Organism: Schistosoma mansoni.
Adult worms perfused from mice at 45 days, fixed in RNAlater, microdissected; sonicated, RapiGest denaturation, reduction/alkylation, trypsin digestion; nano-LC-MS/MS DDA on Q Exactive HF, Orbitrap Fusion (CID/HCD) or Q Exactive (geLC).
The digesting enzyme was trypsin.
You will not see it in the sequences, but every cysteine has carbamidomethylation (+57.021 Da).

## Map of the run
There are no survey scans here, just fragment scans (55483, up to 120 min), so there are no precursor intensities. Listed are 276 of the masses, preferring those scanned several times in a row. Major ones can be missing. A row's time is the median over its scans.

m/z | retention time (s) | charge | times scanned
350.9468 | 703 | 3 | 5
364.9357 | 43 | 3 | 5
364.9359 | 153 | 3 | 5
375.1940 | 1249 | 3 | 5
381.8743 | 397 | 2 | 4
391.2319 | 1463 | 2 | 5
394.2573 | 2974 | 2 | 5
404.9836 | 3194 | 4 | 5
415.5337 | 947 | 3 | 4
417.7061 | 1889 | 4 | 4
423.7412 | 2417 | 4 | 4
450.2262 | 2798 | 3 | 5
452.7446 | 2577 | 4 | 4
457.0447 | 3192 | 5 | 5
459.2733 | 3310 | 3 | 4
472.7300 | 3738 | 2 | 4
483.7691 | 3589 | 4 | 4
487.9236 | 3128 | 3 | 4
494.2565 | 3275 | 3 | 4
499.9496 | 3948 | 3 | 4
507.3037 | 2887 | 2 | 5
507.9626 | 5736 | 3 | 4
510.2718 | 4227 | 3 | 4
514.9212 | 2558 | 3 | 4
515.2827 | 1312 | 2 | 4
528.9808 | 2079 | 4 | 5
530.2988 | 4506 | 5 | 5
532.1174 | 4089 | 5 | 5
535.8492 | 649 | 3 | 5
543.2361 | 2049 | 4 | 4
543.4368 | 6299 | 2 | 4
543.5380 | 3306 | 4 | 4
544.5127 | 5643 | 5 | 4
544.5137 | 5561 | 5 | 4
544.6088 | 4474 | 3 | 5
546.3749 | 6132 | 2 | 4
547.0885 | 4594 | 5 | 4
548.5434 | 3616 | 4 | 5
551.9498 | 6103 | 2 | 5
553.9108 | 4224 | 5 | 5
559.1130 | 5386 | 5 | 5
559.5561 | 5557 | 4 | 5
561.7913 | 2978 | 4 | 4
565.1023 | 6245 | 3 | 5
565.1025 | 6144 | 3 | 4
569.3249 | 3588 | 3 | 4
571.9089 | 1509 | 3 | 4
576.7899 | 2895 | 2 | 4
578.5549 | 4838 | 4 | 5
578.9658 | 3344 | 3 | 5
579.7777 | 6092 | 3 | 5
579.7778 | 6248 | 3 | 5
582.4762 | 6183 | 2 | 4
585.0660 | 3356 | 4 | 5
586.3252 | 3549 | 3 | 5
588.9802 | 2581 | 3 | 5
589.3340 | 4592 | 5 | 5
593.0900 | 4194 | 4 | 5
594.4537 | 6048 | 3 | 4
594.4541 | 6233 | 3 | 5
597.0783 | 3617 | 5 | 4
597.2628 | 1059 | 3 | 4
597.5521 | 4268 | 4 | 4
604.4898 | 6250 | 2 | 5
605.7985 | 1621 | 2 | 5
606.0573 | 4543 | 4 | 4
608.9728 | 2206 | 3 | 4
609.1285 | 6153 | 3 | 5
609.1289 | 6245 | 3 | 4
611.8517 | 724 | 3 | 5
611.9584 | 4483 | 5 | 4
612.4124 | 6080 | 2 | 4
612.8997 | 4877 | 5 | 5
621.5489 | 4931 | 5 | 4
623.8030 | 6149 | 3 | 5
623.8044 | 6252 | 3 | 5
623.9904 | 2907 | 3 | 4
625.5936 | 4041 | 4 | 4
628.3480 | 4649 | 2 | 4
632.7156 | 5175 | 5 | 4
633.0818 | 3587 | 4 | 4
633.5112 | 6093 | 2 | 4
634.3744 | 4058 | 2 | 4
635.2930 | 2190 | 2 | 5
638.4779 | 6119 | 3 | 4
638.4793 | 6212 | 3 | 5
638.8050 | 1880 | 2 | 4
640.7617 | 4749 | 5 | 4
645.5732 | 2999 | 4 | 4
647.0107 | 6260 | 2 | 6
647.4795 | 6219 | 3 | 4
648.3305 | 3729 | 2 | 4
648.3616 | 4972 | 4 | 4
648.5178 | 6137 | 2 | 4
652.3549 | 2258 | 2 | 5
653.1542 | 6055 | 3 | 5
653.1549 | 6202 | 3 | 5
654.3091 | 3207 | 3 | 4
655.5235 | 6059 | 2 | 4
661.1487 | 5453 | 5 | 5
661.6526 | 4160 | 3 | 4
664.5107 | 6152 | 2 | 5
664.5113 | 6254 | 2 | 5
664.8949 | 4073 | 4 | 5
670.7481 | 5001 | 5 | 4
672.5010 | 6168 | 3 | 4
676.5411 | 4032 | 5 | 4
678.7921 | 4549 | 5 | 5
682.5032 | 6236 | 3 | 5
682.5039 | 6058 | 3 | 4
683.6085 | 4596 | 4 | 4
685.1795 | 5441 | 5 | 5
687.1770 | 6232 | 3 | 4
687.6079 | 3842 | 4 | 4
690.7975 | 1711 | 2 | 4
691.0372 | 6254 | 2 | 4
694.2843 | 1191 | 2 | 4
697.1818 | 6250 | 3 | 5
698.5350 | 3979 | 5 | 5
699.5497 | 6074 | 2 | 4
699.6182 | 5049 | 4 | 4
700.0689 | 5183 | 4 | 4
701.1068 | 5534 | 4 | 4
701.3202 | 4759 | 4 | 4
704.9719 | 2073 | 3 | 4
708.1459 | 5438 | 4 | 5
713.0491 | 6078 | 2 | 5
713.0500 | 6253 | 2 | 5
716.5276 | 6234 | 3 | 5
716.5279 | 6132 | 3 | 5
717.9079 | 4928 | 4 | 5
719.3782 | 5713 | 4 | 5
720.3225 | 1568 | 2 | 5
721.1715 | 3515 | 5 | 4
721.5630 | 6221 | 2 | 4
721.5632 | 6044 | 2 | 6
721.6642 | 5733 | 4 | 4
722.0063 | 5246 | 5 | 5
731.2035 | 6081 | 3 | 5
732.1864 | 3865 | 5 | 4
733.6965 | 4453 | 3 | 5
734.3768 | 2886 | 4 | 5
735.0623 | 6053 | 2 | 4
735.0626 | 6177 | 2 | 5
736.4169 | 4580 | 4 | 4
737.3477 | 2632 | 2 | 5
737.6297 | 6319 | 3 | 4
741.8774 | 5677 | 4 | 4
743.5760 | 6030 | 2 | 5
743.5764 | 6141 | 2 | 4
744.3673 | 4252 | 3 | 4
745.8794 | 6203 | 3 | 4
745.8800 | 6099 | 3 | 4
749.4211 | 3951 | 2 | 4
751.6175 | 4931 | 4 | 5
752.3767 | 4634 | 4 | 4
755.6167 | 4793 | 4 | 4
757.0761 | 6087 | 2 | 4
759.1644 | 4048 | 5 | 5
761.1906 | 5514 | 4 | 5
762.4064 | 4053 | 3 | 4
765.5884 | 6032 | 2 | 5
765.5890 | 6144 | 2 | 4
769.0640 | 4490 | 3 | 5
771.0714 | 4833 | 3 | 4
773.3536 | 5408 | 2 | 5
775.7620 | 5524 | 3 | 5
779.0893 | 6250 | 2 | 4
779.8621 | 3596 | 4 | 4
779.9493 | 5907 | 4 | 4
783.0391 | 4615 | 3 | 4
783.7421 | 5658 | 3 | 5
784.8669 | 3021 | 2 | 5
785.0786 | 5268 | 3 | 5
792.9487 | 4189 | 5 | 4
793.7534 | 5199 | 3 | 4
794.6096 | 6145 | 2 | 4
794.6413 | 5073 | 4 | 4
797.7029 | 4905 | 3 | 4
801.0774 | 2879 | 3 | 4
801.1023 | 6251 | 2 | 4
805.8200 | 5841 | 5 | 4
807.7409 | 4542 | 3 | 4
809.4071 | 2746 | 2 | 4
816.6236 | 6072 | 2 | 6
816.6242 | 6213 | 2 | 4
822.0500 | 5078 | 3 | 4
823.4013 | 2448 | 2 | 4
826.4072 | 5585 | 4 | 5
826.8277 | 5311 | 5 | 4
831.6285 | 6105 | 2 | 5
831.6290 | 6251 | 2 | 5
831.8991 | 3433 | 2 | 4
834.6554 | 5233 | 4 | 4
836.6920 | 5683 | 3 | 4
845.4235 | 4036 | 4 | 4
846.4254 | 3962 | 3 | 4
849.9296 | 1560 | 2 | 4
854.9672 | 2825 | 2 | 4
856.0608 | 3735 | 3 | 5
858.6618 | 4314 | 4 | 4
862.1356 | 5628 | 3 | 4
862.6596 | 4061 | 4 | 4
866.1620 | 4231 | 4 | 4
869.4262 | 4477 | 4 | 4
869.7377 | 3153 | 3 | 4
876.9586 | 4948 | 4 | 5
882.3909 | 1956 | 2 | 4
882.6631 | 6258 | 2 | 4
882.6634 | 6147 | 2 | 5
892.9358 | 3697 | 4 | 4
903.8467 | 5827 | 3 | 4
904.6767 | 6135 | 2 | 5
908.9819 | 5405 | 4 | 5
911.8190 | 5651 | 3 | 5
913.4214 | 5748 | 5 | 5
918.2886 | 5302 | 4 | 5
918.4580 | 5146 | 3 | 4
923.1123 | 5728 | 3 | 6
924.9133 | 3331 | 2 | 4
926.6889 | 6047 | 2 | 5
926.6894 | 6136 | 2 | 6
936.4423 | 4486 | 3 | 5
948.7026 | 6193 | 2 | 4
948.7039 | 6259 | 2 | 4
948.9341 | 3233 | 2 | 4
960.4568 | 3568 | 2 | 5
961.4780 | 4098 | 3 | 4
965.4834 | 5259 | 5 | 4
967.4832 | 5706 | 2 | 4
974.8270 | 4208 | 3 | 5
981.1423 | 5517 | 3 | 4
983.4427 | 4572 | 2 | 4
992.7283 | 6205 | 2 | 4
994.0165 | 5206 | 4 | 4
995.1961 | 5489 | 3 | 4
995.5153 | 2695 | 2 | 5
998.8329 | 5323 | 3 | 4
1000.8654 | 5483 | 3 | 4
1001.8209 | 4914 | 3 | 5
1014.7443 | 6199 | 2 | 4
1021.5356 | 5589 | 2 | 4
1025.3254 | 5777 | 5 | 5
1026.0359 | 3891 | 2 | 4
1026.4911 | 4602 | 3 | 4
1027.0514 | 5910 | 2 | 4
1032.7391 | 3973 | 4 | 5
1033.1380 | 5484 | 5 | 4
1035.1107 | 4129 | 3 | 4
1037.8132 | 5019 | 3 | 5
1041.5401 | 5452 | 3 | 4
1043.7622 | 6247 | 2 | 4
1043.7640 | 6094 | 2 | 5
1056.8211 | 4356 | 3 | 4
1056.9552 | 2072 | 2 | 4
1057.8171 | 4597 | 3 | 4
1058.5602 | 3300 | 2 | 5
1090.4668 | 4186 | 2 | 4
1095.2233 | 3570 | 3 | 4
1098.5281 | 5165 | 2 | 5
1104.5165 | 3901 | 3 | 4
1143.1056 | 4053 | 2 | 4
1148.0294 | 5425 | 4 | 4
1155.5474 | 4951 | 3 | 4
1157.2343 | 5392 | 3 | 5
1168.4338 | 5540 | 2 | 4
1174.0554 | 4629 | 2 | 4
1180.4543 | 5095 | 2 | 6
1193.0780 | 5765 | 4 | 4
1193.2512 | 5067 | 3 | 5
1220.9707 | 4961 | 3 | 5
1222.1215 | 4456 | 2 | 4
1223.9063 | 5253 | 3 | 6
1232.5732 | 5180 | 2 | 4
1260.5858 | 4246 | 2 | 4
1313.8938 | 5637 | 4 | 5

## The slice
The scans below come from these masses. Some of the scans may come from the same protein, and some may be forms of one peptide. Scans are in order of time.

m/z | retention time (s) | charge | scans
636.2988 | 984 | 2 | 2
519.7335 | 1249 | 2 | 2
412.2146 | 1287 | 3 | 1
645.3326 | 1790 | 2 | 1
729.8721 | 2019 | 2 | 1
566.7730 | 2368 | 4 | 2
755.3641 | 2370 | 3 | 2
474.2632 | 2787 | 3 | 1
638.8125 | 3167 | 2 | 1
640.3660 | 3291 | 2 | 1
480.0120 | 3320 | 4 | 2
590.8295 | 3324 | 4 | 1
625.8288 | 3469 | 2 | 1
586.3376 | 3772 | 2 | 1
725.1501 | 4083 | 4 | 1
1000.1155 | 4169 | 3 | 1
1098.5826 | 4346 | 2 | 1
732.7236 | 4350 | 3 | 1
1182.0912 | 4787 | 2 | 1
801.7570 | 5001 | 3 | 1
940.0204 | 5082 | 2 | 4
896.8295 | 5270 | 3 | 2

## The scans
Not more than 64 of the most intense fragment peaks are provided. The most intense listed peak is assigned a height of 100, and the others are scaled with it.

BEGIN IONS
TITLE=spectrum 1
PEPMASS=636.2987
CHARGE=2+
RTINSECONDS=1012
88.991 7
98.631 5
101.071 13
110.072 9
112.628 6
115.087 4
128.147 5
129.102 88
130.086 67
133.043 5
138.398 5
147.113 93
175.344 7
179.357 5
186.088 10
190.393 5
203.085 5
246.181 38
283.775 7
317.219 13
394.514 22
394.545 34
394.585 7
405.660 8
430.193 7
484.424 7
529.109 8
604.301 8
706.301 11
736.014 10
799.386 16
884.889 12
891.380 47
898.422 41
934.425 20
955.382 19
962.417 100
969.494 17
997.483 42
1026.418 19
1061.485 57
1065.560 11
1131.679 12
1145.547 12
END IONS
Labelled peaks:
101.071: immonium Q
129.102: y1-H2O+
130.086: y1-NH3+
147.113: y1+
246.181: y2+
317.219: y3+
604.301: precursor-CH4SO++
706.301: b6-CH4SO+
891.380: b8-CH4SO+
955.382: b8+
962.417: b9-CH4SO+
1026.418: b9+
1061.485: b10-CH4SO+
Ranked matches:
* RMM[Oxidation]M[Oxidation]TSGQAVK [0.35]
* RM[Oxidation]MM[Oxidation]TSGQAVK [0.30]
* RM[Oxidation]M[Oxidation]MTSGQAVK [0.25]
Protein: ADP/ATP translocase (A0A3Q0KI71)

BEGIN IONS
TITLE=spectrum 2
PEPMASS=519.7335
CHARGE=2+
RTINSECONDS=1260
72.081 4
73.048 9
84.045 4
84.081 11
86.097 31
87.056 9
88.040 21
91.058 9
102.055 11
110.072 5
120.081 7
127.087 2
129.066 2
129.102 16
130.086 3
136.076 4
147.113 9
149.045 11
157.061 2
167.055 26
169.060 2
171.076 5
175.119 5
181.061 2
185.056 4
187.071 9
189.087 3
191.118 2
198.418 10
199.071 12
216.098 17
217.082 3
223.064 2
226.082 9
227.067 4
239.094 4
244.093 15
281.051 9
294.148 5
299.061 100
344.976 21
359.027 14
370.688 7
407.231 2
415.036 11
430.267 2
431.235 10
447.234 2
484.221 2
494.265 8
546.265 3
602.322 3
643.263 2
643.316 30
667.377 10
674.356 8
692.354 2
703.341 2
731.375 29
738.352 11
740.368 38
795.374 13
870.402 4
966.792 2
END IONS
Labelled peaks:
84.045: immonium E-H2O
84.081: immonium K-NH3
86.097: immonium L/I
87.056: a1+
102.055: immonium E
129.102: y1-H2O+
130.086: y1-NH3+
147.113: y1+
216.098: a2+
226.082: b2-H2O+
227.067: b2-NH3+
244.093: b2+
294.148: y2+
407.231: y3+
430.267: y4-CH4SO+
494.265: y4+
674.356: y6-CH4SO+
731.375: y7-CH4SO+
738.352: y6+
795.374: y7+
Ranked matches:
* NEGPM[Oxidation]SLM[Oxidation]K [0.99]
Protein: ADP/ATP translocase (A0A3Q0KI71)

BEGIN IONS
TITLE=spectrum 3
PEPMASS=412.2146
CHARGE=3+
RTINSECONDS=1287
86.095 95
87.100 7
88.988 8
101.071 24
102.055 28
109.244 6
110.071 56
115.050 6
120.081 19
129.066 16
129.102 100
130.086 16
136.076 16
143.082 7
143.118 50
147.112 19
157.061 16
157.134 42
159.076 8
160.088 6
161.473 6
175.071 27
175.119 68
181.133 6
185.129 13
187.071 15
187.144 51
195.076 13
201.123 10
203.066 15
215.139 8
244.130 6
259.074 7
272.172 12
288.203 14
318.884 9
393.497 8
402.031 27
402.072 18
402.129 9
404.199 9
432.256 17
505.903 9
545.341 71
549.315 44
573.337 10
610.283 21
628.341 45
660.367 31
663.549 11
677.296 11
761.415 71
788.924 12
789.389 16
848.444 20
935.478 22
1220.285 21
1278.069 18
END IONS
Labelled peaks:
86.095: immonium L/I
102.055: immonium E
157.134: a2+
175.119: y1+
185.129: b2+
432.256: y3+
545.341: y4+
660.367: y5+
761.415: y6+
848.444: y7+
935.478: y8+
Ranked matches:
* LADSSTDLKER [0.99]
Protein: Apoptosis inhibitor, putative (G4LV39)

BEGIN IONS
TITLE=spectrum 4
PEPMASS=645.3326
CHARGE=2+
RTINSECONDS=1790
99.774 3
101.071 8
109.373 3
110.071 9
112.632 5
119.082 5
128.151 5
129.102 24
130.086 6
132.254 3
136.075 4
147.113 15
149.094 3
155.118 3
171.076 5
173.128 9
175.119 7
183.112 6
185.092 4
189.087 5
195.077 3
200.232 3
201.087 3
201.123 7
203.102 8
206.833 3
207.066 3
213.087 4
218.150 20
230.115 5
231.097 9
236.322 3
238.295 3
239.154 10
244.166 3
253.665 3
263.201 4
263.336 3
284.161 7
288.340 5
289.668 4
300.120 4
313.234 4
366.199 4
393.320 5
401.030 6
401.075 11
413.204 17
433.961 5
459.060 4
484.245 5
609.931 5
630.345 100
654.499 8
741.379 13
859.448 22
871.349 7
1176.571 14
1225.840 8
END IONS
Labelled peaks:
101.071: immonium Q
129.102: y1-H2O+
130.086: y1-NH3+
147.113: y1+
171.076: int(ST-H2O)
173.128: a2+
183.112: b2-H2O+
185.092: int(PS)
189.087: int(ST)
201.123: b2+
203.102: int(TE-CO)
213.087: int(TE-H2O)
218.150: y2+
230.115: int(TQ)
231.097: int(TE)
284.161: b3-H2O+
413.204: b4-H2O+
630.345: y6+
741.379: y7-NH3+
859.448: y8+
1176.571: y11+
Ranked matches:
* ISTETQPSLDAK [0.99]
Protein: Protein CASC3 (A0A5K4F2I5)

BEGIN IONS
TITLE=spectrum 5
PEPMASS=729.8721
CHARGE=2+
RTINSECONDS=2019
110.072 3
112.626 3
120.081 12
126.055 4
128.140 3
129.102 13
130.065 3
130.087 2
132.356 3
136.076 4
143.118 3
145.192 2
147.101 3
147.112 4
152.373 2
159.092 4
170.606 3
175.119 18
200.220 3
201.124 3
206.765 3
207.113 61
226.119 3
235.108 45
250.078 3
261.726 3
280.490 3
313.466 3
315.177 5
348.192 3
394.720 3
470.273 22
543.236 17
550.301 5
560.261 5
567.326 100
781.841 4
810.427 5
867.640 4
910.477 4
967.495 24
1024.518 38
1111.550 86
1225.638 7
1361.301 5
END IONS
Labelled peaks:
120.081: immonium F
175.119: y1+
201.124: int(IS)
207.113: a2+
226.119: int(QP)
235.108: b2+
348.192: b3+
470.273: y4+
550.301: y5-NH3+
567.326: y5+
910.477: y8+
967.495: y9+
1024.518: y10+
1111.550: y11+
Ranked matches:
* SFISGGTNQPPPTR [0.99]
Protein: Protein CASC3 (A0A5K4F2I5)

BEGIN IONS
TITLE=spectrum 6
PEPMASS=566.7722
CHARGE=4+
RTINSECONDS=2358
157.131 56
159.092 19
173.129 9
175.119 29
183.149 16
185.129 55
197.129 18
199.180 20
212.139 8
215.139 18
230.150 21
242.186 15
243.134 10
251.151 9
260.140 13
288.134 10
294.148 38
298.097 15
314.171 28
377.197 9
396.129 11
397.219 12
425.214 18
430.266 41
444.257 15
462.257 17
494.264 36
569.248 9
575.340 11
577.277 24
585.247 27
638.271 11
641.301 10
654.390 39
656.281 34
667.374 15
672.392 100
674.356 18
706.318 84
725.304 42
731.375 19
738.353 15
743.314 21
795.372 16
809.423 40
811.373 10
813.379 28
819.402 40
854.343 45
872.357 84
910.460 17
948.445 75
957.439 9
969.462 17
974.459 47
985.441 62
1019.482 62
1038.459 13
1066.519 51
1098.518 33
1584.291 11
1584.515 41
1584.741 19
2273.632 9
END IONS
Relative to scan 2, this peptide measures about 1225.61 Da heavier. Recurring here: that scan's y2+, y4+, y6+ and y7+.
Labelled peaks:
230.150: y2-CH4SO+
294.148: y2+
397.219: a4+
425.214: b4+
430.266: y4-CH4SO+
494.264: y4+
585.247: b5+
638.271: b6-H2O+
641.301: y5+
656.281: b6+
674.356: y6-CH4SO+
725.304: b7-H2O+
731.375: y7-CH4SO+
738.353: y6+
743.314: b7+
795.372: y7+
854.343: b8-H2O+
872.357: b8+
974.459: y9-CH4SO+
985.441: b9+
1038.459: y9+
1098.518: b10+
Ranked matches:
* SSIHCASEILKNEGPM[Oxidation]SLM[Oxidation]K [0.99]
Protein: ADP/ATP translocase (A0A3Q0KI71)

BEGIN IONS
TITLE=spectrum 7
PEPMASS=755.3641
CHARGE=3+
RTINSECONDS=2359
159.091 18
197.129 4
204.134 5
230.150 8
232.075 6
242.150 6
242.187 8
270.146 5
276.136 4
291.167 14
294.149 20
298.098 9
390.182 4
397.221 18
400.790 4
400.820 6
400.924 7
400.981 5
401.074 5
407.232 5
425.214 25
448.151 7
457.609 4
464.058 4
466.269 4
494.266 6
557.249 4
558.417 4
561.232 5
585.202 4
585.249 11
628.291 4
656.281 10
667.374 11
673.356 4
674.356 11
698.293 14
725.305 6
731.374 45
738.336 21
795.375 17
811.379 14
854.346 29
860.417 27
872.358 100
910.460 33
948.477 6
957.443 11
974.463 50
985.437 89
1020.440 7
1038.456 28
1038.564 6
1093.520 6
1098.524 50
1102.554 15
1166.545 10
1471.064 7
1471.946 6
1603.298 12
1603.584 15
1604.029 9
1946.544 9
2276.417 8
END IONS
The same neutral mass as scan 6, in a different charge state and at about the same time. Recurring here: that scan's b6+, b8+, b9+, b10+, y2+, y4+, y7+ and y9+.
Labelled peaks:
230.150: y2-CH4SO+
232.075: int(CA)
242.187: int(LK)
270.146: b3-H2O+
276.136: y2-H2O+
294.149: y2+
298.098: int(HC)
397.221: a4+
407.232: y3+
425.214: b4+
448.151: int(CASE)
494.266: y4+
557.249: a5+
585.249: b5+
628.291: a6+
656.281: b6+
674.356: y6-CH4SO+
725.305: b7-H2O+
731.374: y7-CH4SO+
795.375: y7+
854.346: b8-H2O+
860.417: y8-CH4SO+
872.358: b8+
957.443: a9+
974.463: y9-CH4SO+
985.437: b9+
1020.440: y9-H2O+
1038.456: y9+
1098.524: b10+
1102.554: y10-CH4SO+
1166.545: y10+
Ranked matches:
* SSIHCASEILKNEGPM[Oxidation]SLM[Oxidation]K [0.99]
Protein: ADP/ATP translocase (A0A3Q0KI71)

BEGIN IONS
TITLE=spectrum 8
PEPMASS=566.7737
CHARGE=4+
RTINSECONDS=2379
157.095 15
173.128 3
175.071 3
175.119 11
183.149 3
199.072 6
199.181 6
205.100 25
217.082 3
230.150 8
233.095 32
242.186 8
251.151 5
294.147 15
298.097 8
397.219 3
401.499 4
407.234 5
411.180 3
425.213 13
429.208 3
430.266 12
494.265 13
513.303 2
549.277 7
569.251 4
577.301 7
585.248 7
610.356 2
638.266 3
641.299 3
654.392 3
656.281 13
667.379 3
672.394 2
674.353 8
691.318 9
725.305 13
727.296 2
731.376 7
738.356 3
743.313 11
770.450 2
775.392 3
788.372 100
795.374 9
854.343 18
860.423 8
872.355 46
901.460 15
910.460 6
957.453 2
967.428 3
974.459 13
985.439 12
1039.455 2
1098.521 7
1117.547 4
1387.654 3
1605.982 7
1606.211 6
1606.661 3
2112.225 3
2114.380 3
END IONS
The same neutral mass as scan 7, in a different charge state and at about the same time. The peaks in common include scan 7's b6+, b8+, b9+, b10+, y2+, y3+, y4+ and y7+.
Labelled peaks:
175.071: b2+
230.150: y2-CH4SO+
294.147: y2+
397.219: a4+
407.234: y3+
411.180: int(IHC)
425.213: b4+
429.208: int(KNEG)
430.266: y4-CH4SO+
494.265: y4+
577.301: y5-CH4SO+
585.248: b5+
638.266: b6-H2O+
641.299: y5+
656.281: b6+
674.353: y6-CH4SO+
725.305: b7-H2O+
731.376: y7-CH4SO+
738.356: y6+
743.313: b7+
795.374: y7+
854.343: b8-H2O+
860.423: y8-CH4SO+
872.355: b8+
967.428: b9-H2O+
974.459: y9-CH4SO+
985.439: b9+
1098.521: b10+
Ranked matches:
* SSIHCASEILKNEGPM[Oxidation]SLM[Oxidation]K [0.99]
Protein: ADP/ATP translocase (A0A3Q0KI71)

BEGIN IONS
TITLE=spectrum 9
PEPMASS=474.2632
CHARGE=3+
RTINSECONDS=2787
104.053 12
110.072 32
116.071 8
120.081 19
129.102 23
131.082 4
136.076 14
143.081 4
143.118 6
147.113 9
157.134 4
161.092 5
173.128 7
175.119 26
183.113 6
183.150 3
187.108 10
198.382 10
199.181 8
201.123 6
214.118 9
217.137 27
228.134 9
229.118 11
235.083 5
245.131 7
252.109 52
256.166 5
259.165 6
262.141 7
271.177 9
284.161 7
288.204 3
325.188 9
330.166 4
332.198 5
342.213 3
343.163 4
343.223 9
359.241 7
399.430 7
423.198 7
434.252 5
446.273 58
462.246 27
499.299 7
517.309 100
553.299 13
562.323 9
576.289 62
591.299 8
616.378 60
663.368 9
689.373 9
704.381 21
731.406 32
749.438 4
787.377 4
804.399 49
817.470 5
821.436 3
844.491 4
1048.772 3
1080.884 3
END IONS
Labelled peaks:
110.072: immonium H
175.119: y1+
201.123: int(LD-CO)
228.134: int(IN)
229.118: int(LD)
235.083: b2-NH3+
252.109: b2+
271.177: y2-NH3+
288.204: y2+
325.188: int(NPI)
342.213: y3-NH3+
343.163: int(NLD)
359.241: y3+
434.252: a4+
446.273: y4+
462.246: b4+
499.299: y5-H2O+
517.309: y5+
553.299: int(PINLD)
576.289: b5+
616.378: y6+
689.373: b6+
731.406: y7+
787.377: b7-NH3+
804.399: b7+
844.491: y8+
Ranked matches:
* HNPINLDVASAIR as its M+1 isotope [0.99]
Protein: Protein CASC3 (A0A5K4F2I5)

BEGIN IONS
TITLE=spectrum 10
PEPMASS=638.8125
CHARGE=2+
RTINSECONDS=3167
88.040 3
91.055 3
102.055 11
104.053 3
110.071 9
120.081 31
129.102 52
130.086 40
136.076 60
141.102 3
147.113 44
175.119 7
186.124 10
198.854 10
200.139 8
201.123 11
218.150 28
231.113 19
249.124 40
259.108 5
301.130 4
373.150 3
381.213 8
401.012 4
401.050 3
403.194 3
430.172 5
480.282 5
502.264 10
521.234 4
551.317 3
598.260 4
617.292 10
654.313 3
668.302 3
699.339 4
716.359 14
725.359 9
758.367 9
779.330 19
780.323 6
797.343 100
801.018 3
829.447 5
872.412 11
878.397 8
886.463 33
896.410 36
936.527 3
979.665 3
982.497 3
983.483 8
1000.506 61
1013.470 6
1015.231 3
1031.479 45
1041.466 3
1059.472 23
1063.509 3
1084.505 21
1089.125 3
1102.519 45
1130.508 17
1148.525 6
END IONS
Labelled peaks:
102.055: a1+
120.081: immonium F
129.102: y1-H2O+
130.086: y1-NH3+
136.076: immonium Y
147.113: y1+
200.139: y2-H2O+
201.123: y2-NH3+
218.150: y2+
249.124: a2+
259.108: b2-H2O+
373.150: b3-H2O+
381.213: y3+
430.172: b4-H2O+
480.282: y4+
617.292: y5+
699.339: y6-NH3+
716.359: y6+
779.330: b7-H2O+
780.323: b7-NH3+
797.343: b7+
829.447: y7+
878.397: b8-H2O+
886.463: y8+
896.410: b8+
982.497: y9-H2O+
983.483: y9-NH3+
1000.506: y9+
1031.479: a9+
1041.466: b9-H2O+
1059.472: b9+
1102.519: a10+
1130.508: b10+
Ranked matches:
* EFNGLVDVYAK with a sodium ion in place of a proton (+21.982 Da) (unlocalised) [0.90]
Protein: ADP/ATP translocase (A0A3Q0KI71)

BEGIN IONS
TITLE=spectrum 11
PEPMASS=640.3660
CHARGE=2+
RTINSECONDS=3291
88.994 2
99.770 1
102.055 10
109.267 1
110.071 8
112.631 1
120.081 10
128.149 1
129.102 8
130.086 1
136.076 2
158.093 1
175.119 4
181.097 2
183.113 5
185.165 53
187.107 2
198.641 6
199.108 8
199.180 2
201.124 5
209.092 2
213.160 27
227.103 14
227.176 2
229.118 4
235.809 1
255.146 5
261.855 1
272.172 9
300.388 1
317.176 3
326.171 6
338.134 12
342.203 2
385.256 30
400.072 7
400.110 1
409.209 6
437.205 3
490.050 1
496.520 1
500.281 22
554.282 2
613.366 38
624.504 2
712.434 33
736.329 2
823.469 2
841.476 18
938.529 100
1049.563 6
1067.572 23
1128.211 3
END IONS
Labelled peaks:
102.055: immonium E
158.093: y1-NH3+
175.119: y1+
185.165: a2+
199.108: int(EP-CO)
201.124: int(VE-CO)
209.092: int(EP-H2O)
213.160: b2+
227.103: int(EP)
229.118: int(VE)
255.146: y2-NH3+
272.172: y2+
326.171: int(VEP)
342.203: b3+
385.256: y3+
500.281: y4+
554.282: int(PEVID)
613.366: y5+
712.434: y6+
823.469: y7-H2O+
841.476: y7+
938.529: y8+
1049.563: y9-H2O+
1067.572: y9+
Ranked matches:
* LVEPEVIDLPR [0.99]
Protein: Snf7-related (G4VK08)

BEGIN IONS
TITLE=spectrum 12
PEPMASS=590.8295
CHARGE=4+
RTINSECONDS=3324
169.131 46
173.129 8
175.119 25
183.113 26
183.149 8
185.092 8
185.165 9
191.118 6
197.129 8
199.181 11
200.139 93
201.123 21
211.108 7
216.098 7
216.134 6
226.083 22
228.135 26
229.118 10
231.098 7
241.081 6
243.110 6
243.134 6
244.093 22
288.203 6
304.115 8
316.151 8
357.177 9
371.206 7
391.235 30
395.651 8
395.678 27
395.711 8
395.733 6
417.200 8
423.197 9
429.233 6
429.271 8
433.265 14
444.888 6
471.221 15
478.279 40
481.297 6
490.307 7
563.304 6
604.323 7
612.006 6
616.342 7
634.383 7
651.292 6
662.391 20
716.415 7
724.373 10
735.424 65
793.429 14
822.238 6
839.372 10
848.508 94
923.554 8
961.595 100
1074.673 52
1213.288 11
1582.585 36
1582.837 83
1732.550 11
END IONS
Labelled peaks:
191.118: y3++
200.139: a2+
201.123: int(DI-CO)
211.108: b2-NH3+
216.098: int(EN-CO)
226.083: int(EN-H2O)
228.135: b2+
229.118: int(DI)
243.134: int(LE)
244.093: int(EN)
304.115: int(TSD)
316.151: int(SDI)
357.177: b3+
417.200: int(TSDI)
429.233: int(SDIL)
471.221: b4+
478.279: y4+
481.297: y8++
634.383: y5+
724.373: b7-H2O+
735.424: y6+
848.508: y7+
961.595: y8+
1074.673: y9+
Ranked matches:
* NLENIGTQTSDILLITRPPHK [0.99]
Protein: Protein CASC3 (A0A5K4F2I5)

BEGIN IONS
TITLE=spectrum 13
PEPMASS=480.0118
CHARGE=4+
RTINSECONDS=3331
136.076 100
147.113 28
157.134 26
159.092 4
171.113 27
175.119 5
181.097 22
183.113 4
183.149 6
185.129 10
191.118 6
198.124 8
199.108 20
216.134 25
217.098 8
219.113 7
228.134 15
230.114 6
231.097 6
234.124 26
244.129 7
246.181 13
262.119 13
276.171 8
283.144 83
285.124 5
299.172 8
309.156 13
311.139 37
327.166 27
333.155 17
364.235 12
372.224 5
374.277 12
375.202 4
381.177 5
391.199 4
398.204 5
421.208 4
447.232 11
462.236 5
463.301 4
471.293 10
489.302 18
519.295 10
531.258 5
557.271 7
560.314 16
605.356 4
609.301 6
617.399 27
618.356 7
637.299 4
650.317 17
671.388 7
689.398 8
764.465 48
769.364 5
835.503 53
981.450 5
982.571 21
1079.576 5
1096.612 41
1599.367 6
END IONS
Labelled peaks:
136.076: immonium Y
147.113: y1+
157.134: int(AL-CO)
171.113: int(PT-CO)
181.097: int(PT-H2O)
185.129: int(AL)
191.118: int(FA-CO)
199.108: int(PT)
216.134: int(KD-CO)
219.113: int(FA)
228.134: int(LN)
230.114: int(TQ)
234.124: int(NF-CO)
244.129: int(KD)
246.181: y2+
262.119: int(NF)
276.171: int(FK)
283.144: a2+
299.172: int(ALN)
309.156: int(PTQ-H2O)
311.139: b2+
327.166: int(PTQ)
333.155: int(NFA)
372.224: int(KDK)
374.277: y3+
375.202: int(LNF)
391.199: int(FKD)
398.204: int(PTQA)
462.236: int(AFKD)
471.293: y4-H2O+
489.302: y4+
519.295: int(FKDK)
605.356: y10++
609.301: a5+
617.399: y5+
637.299: b5+
764.465: y6+
835.503: y7+
982.571: y8+
1096.612: y9+
Ranked matches:
* YFPTQALNFAFKDKVK [0.99]
Protein: ADP/ATP translocase (A0A3Q0KI71)

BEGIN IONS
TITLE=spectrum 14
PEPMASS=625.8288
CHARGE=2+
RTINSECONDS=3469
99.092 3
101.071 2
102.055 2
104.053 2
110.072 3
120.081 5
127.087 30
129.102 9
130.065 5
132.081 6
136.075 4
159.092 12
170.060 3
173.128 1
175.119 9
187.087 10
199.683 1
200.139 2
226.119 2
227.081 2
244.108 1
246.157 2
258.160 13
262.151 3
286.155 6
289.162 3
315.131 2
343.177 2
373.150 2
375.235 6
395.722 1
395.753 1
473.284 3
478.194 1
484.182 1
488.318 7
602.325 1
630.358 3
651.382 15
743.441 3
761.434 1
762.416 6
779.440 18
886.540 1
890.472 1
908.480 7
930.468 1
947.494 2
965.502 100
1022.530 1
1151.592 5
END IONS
Labelled peaks:
101.071: immonium Q
102.055: immonium E
136.075: immonium Y
159.092: immonium W
175.119: y1+
244.108: int(WG)
258.160: a2+
262.151: y2+
286.155: b2+
315.131: int(GEQ)
343.177: b3+
373.150: int(WGE)
375.235: y3+
478.194: int(GEQY)
488.318: y4+
651.382: y5+
761.434: y6-H2O+
762.416: y6-NH3+
779.440: y6+
890.472: y7-H2O+
908.480: y7+
947.494: y8-H2O+
965.502: y8+
1151.592: y9+
Ranked matches:
* VWGEQYLLSR [0.99]
Protein: Protein CASC3 (A0A5K4F2I5)

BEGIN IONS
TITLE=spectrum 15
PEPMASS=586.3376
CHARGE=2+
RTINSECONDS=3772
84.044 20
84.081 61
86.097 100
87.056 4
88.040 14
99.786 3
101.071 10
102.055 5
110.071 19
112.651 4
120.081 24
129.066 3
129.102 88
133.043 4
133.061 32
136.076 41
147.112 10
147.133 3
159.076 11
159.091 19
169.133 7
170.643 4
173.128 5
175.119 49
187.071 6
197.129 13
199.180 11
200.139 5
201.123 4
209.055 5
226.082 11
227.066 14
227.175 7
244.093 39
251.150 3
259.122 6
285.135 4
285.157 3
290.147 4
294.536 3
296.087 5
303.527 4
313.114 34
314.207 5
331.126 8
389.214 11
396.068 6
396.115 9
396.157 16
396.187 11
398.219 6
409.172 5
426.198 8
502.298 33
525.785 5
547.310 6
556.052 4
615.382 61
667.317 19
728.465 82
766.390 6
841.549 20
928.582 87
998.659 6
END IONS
Labelled peaks:
84.044: immonium Q-NH3
86.097: immonium L/I
88.040: a1+
101.071: immonium Q
173.128: int(SL-CO)
175.119: y1+
199.180: int(LL-CO)
201.123: int(SL)
226.082: b2-H2O+
227.066: b2-NH3+
227.175: int(LL)
244.093: b2+
290.147: y2+
313.114: b3-H2O+
314.207: int(SLL)
331.126: b3+
389.214: y3+
426.198: b4-H2O+
502.298: y4+
615.382: y5+
728.465: y6+
841.549: y7+
928.582: y8+
Ranked matches:
* DQSLLLIVDR [0.99]
Protein: Syntaxin binding protein-1,2,3, putative (A0A3Q0KP16)

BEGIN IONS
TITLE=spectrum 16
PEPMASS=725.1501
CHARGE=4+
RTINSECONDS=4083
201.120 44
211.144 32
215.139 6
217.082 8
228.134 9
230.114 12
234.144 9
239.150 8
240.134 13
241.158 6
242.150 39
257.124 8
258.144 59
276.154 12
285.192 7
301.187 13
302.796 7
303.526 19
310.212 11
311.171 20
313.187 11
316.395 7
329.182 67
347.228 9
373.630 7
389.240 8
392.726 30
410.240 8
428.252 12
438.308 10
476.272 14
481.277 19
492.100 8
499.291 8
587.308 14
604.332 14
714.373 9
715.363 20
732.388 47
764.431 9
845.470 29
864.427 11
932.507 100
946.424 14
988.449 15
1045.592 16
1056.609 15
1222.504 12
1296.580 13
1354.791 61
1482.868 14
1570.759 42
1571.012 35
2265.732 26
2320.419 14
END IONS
Labelled peaks:
211.144: int(PL)
217.082: int(TD)
240.134: b3-H2O+
242.150: int(QL)
257.124: int(QQ)
258.144: b3+
276.154: y2+
301.187: a4+
310.212: int(PLV)
311.171: b4-H2O+
313.187: int(AAVA)
329.182: b4+
389.240: y3+
410.240: b5-H2O+
428.252: b5+
438.308: int(KPLV)
476.272: y4+
481.277: b6-H2O+
499.291: b6+
587.308: y5-NH3+
604.332: y5+
714.373: y6-H2O+
715.363: y6-NH3+
732.388: y6+
845.470: y7+
932.507: y8+
1045.592: y9+
1354.791: y12+
1482.868: y13+
Ranked matches:
* SVAAVAVTDSEGSQLKPLVISIQQSIEK [0.99]
Protein: Ribonucloprotein (G4LXZ2)

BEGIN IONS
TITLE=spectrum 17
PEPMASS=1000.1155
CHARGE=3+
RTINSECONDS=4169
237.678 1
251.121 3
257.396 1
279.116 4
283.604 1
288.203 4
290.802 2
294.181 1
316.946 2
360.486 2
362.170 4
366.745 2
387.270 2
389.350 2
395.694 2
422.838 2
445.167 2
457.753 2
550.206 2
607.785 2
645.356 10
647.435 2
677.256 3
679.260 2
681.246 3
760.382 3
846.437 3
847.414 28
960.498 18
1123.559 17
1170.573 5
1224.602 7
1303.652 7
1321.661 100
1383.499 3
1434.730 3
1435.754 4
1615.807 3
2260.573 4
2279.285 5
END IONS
Labelled peaks:
251.121: a2+
279.116: b2+
288.203: y2+
362.170: int(PTY)
387.270: y3+
445.167: int(TDNN)
645.356: y5+
679.260: b6-NH3+
760.382: y6+
847.414: y7+
960.498: y8+
1123.559: y9+
1224.602: y10+
1303.652: y11-H2O+
1321.661: y11+
1383.499: b12-H2O+
Ranked matches:
* FMGQMTTDNNCTYLPTYLSDEEVIR [0.90]
Protein: Protein CASC3 (A0A5K4F2I5)

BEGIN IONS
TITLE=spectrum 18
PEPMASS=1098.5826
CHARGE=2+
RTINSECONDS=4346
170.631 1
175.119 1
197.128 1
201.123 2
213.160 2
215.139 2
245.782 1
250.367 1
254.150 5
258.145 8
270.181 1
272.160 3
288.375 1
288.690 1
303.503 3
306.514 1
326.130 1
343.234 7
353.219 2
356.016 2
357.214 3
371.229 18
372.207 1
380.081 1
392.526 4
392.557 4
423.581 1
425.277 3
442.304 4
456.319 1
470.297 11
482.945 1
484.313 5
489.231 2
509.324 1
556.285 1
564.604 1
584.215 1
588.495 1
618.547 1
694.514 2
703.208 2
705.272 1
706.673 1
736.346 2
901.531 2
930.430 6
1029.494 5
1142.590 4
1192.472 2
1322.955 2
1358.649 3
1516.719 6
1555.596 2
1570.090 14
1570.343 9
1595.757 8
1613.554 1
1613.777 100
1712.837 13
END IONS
Labelled peaks:
175.119: y1+
197.128: b2-H2O+
213.160: int(VI)
215.139: b2+
254.150: b3-H2O+
258.145: int(TGV)
270.181: int(GVI)
272.160: b3+
343.234: a4+
353.219: b4-H2O+
371.229: b4+
456.319: a5+
484.313: b5+
556.285: y4+
930.430: y8+
1029.494: y9+
1142.590: y10+
1358.649: y12+
1516.719: y14+
1595.757: y15-H2O+
1613.777: y15+
1712.837: y16+
Ranked matches:
* ITGVIVPGTSEIVSASEAFYR [0.99]
Protein: Protein CASC3 (A0A5K4F2I5)

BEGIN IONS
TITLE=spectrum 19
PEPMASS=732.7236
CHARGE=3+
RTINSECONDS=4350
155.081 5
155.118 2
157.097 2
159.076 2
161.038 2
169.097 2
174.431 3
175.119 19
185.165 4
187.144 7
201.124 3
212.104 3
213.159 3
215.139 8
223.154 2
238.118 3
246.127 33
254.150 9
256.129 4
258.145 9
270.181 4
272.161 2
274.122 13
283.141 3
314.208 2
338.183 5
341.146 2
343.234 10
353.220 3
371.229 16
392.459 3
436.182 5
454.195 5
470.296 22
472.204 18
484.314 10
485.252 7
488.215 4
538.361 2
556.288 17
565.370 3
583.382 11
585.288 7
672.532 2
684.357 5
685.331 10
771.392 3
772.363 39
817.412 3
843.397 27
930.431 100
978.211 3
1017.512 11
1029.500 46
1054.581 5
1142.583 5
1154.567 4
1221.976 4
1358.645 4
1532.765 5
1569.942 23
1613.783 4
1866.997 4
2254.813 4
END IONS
The same neutral mass as scan 18, in a different charge state and at about the same time. Recurring here: that scan's b4+, b5+, y1+, y4+, y8+, y9+, y10+ and y15+.
Labelled peaks:
155.081: int(PG)
157.097: int(GV)
159.076: int(TG)
175.119: y1+
185.165: int(VI-CO)
187.144: a2+
213.159: int(VI)
215.139: b2+
238.118: int(PGT-H2O)
254.150: b3-H2O+
256.129: int(PGT)
258.145: int(TGV)
270.181: int(GVI)
272.161: b3+
338.183: y2+
343.234: a4+
353.220: b4-H2O+
371.229: b4+
472.204: int(PGTSE)
484.314: b5+
485.252: y3+
556.288: y4+
565.370: b6-H2O+
583.382: b6+
585.288: int(PGTSEI)
685.331: y5+
772.363: y6+
843.397: y7+
930.431: y8+
1029.500: y9+
1054.581: b11+
1142.583: y10+
1613.783: y15+
Ranked matches:
* ITGVIVPGTSEIVSASEAFYR [0.99]
Protein: Protein CASC3 (A0A5K4F2I5)

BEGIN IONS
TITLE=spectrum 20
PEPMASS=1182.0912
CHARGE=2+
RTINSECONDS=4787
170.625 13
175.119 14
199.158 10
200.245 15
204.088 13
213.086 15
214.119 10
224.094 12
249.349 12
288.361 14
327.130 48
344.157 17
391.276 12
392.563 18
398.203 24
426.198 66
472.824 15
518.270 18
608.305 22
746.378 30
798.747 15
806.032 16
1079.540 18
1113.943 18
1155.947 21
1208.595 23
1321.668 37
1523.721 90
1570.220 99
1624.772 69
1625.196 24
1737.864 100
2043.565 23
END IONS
Labelled peaks:
175.119: y1+
213.086: int(PD)
214.119: int(NV)
327.130: int(PDN)
344.157: int(QTN)
426.198: int(PDNV)
518.270: y4+
608.305: b6-H2O+
746.378: y6+
1079.540: y9+
1208.595: y10+
1321.668: y11+
1523.721: y13+
1624.772: y14+
1737.864: y15+
Ranked matches:
* SLPDNVLTSDLESFVVEQTNR [0.90]
Protein: Apoptosis inhibitor, putative (G4LV39)

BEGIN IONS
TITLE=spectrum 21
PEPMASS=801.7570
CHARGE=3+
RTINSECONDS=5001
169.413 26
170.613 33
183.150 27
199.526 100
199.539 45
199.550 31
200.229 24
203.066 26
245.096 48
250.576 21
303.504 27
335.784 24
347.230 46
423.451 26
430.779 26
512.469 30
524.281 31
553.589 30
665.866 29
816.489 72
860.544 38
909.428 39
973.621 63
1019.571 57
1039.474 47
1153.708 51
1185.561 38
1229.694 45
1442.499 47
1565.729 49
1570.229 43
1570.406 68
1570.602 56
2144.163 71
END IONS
Labelled peaks:
347.230: y3+
430.779: y8++
860.544: y8+
909.428: b8+
973.621: y9+
1185.561: b10+
Ranked matches:
* VLHDVSEEEFPM[Oxidation]LISLLSSLK as its M+1 isotope [0.60]
* VLHDVSEEEFP[Oxidation]MLISLLSSLK as its M+1 isotope [0.20]
Protein: Apoptosis inhibitor, putative (G4LV39), if the peptide is right

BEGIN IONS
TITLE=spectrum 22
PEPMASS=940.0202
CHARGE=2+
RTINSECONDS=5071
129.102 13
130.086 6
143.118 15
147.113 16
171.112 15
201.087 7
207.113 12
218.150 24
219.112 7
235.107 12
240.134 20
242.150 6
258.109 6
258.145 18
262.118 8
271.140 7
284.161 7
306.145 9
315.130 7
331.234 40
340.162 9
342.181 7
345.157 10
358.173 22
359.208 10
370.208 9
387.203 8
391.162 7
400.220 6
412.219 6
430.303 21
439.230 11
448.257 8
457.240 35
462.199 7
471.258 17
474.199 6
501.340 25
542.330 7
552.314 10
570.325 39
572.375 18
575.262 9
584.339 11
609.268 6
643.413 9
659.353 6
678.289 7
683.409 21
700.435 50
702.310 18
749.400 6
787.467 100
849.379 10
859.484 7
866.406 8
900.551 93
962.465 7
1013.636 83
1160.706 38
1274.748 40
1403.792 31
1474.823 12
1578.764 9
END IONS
Labelled peaks:
129.102: y1-H2O+
130.086: y1-NH3+
143.118: a2+
147.113: y1+
171.112: b2+
201.087: int(AE)
207.113: int(SF-CO)
218.150: y2+
219.112: int(FA)
235.107: int(SF)
240.134: b3-H2O+
242.150: int(AAV)
258.145: b3+
262.118: int(NF)
271.140: int(GAAA)
306.145: int(SFA)
315.130: int(AEN)
331.234: y3+
387.203: b4-H2O+
391.162: int(ENF)
430.303: y4+
462.199: int(FAEN)
501.340: y5+
572.375: y6+
643.413: y7+
683.409: y8-NH3+
700.435: y8+
702.310: b7-NH3+
787.467: y9+
849.379: b8-NH3+
866.406: b8+
900.551: y10+
962.465: b9-NH3+
1013.636: y11+
1160.706: y12+
1274.748: y13+
1403.792: y14+
1474.823: y15+
Ranked matches:
* GLSFAENFLLSGAAAVIAK [0.99]
Protein: ADP/ATP translocase (A0A3Q0KI71)

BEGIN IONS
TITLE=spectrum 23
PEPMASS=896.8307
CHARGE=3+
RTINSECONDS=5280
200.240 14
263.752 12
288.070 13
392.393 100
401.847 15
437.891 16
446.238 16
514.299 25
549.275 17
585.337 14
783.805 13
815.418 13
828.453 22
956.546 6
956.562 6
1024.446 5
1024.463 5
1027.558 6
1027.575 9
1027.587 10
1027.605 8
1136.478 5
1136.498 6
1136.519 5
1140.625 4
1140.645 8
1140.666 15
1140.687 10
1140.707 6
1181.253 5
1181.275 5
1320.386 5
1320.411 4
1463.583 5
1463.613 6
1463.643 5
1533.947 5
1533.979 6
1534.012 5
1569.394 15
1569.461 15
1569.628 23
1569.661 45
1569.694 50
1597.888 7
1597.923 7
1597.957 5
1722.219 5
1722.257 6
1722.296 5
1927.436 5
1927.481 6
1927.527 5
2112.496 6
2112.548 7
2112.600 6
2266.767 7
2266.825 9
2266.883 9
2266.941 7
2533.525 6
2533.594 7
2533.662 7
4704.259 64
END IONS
Against scan 22, the neutral mass is about 809.44 Da heavier. Moved by the same mass: that scan's y1+ to 956.546 (y9+ here), y2+ to 1027.587 (y10+ here), y3+ to 1140.666 (y11+ here).
Labelled peaks:
514.299: y4+
585.337: y5+
828.453: y8+
956.546: y9+
1027.587: y10+
1140.666: y11+
Ranked matches:
* GLSFAENFLLSGAAAVIAKTAAAPIER [0.60]
Protein: ADP/ATP translocase (A0A3Q0KI71), if the peptide is right

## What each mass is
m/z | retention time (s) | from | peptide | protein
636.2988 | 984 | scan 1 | RMM[Oxidation]M[Oxidation]TSGQAVK (site uncertain) | ADP/ATP translocase (A0A3Q0KI71)
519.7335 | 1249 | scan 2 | NEGPM[Oxidation]SLM[Oxidation]K | ADP/ATP translocase (A0A3Q0KI71)
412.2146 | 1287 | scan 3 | LADSSTDLKER | Apoptosis inhibitor, putative (G4LV39)
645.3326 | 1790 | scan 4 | ISTETQPSLDAK | Protein CASC3 (A0A5K4F2I5)
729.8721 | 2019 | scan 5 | SFISGGTNQPPPTR | Protein CASC3 (A0A5K4F2I5)
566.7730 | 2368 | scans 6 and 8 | SSIHCASEILKNEGPM[Oxidation]SLM[Oxidation]K | ADP/ATP translocase (A0A3Q0KI71)
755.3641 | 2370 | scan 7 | SSIHCASEILKNEGPM[Oxidation]SLM[Oxidation]K | ADP/ATP translocase (A0A3Q0KI71)
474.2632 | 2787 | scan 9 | HNPINLDVASAIR as its M+1 isotope | Protein CASC3 (A0A5K4F2I5)
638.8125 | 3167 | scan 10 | EFNGLVDVYAK + a sodium ion in place of a proton (+21.982 Da) (site open) | ADP/ATP translocase (A0A3Q0KI71)
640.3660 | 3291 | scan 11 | LVEPEVIDLPR | Snf7-related (G4VK08)
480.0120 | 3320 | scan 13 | YFPTQALNFAFKDKVK | ADP/ATP translocase (A0A3Q0KI71)
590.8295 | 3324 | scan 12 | NLENIGTQTSDILLITRPPHK | Protein CASC3 (A0A5K4F2I5)
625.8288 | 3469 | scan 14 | VWGEQYLLSR | Protein CASC3 (A0A5K4F2I5)
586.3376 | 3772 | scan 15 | DQSLLLIVDR | Syntaxin binding protein-1,2,3, putative (A0A3Q0KP16)
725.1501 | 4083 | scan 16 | SVAAVAVTDSEGSQLKPLVISIQQSIEK | Ribonucloprotein (G4LXZ2)
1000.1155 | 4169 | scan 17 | FMGQMTTDNNCTYLPTYLSDEEVIR | Protein CASC3 (A0A5K4F2I5)
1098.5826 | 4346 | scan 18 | ITGVIVPGTSEIVSASEAFYR | Protein CASC3 (A0A5K4F2I5)
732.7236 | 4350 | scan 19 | ITGVIVPGTSEIVSASEAFYR | Protein CASC3 (A0A5K4F2I5)
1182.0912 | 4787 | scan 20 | SLPDNVLTSDLESFVVEQTNR | Apoptosis inhibitor, putative (G4LV39)
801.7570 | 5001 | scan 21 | VLHDVSEEEFPM[Oxidation]LISLLSSLK as its M+1 isotope (uncertain) | Apoptosis inhibitor, putative (G4LV39), if the peptide is right
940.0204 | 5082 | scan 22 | GLSFAENFLLSGAAAVIAK | ADP/ATP translocase (A0A3Q0KI71)
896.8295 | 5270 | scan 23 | GLSFAENFLLSGAAAVIAKTAAAPIER (uncertain) | ADP/ATP translocase (A0A3Q0KI71), if the peptide is right

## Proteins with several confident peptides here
- Scans 1, 2, 6, 7, 8, 10, 13 and 22: 6 peptides of ADP/ATP translocase (A0A3Q0KI71). These scans cover residues 10-28, 87-102, 159-169, 242-252 and 255-274 of its 311 residues. Scan 23 may belong here too.
- Scans 3 and 20: 2 peptides of Apoptosis inhibitor, putative (G4LV39). These scans cover residues 16-26 and 166-186 of its 539 residues. Scan 21 may belong here too.
- Scans 4, 5, 9, 12, 14, 17, 18 and 19: 7 peptides of Protein CASC3 (A0A5K4F2I5). These scans cover residues 2637-2646, 2691-2711, 2720-2733, 2832-2856, 2910-2930, 2974-2985 and 3012-3024 of its 3112 residues.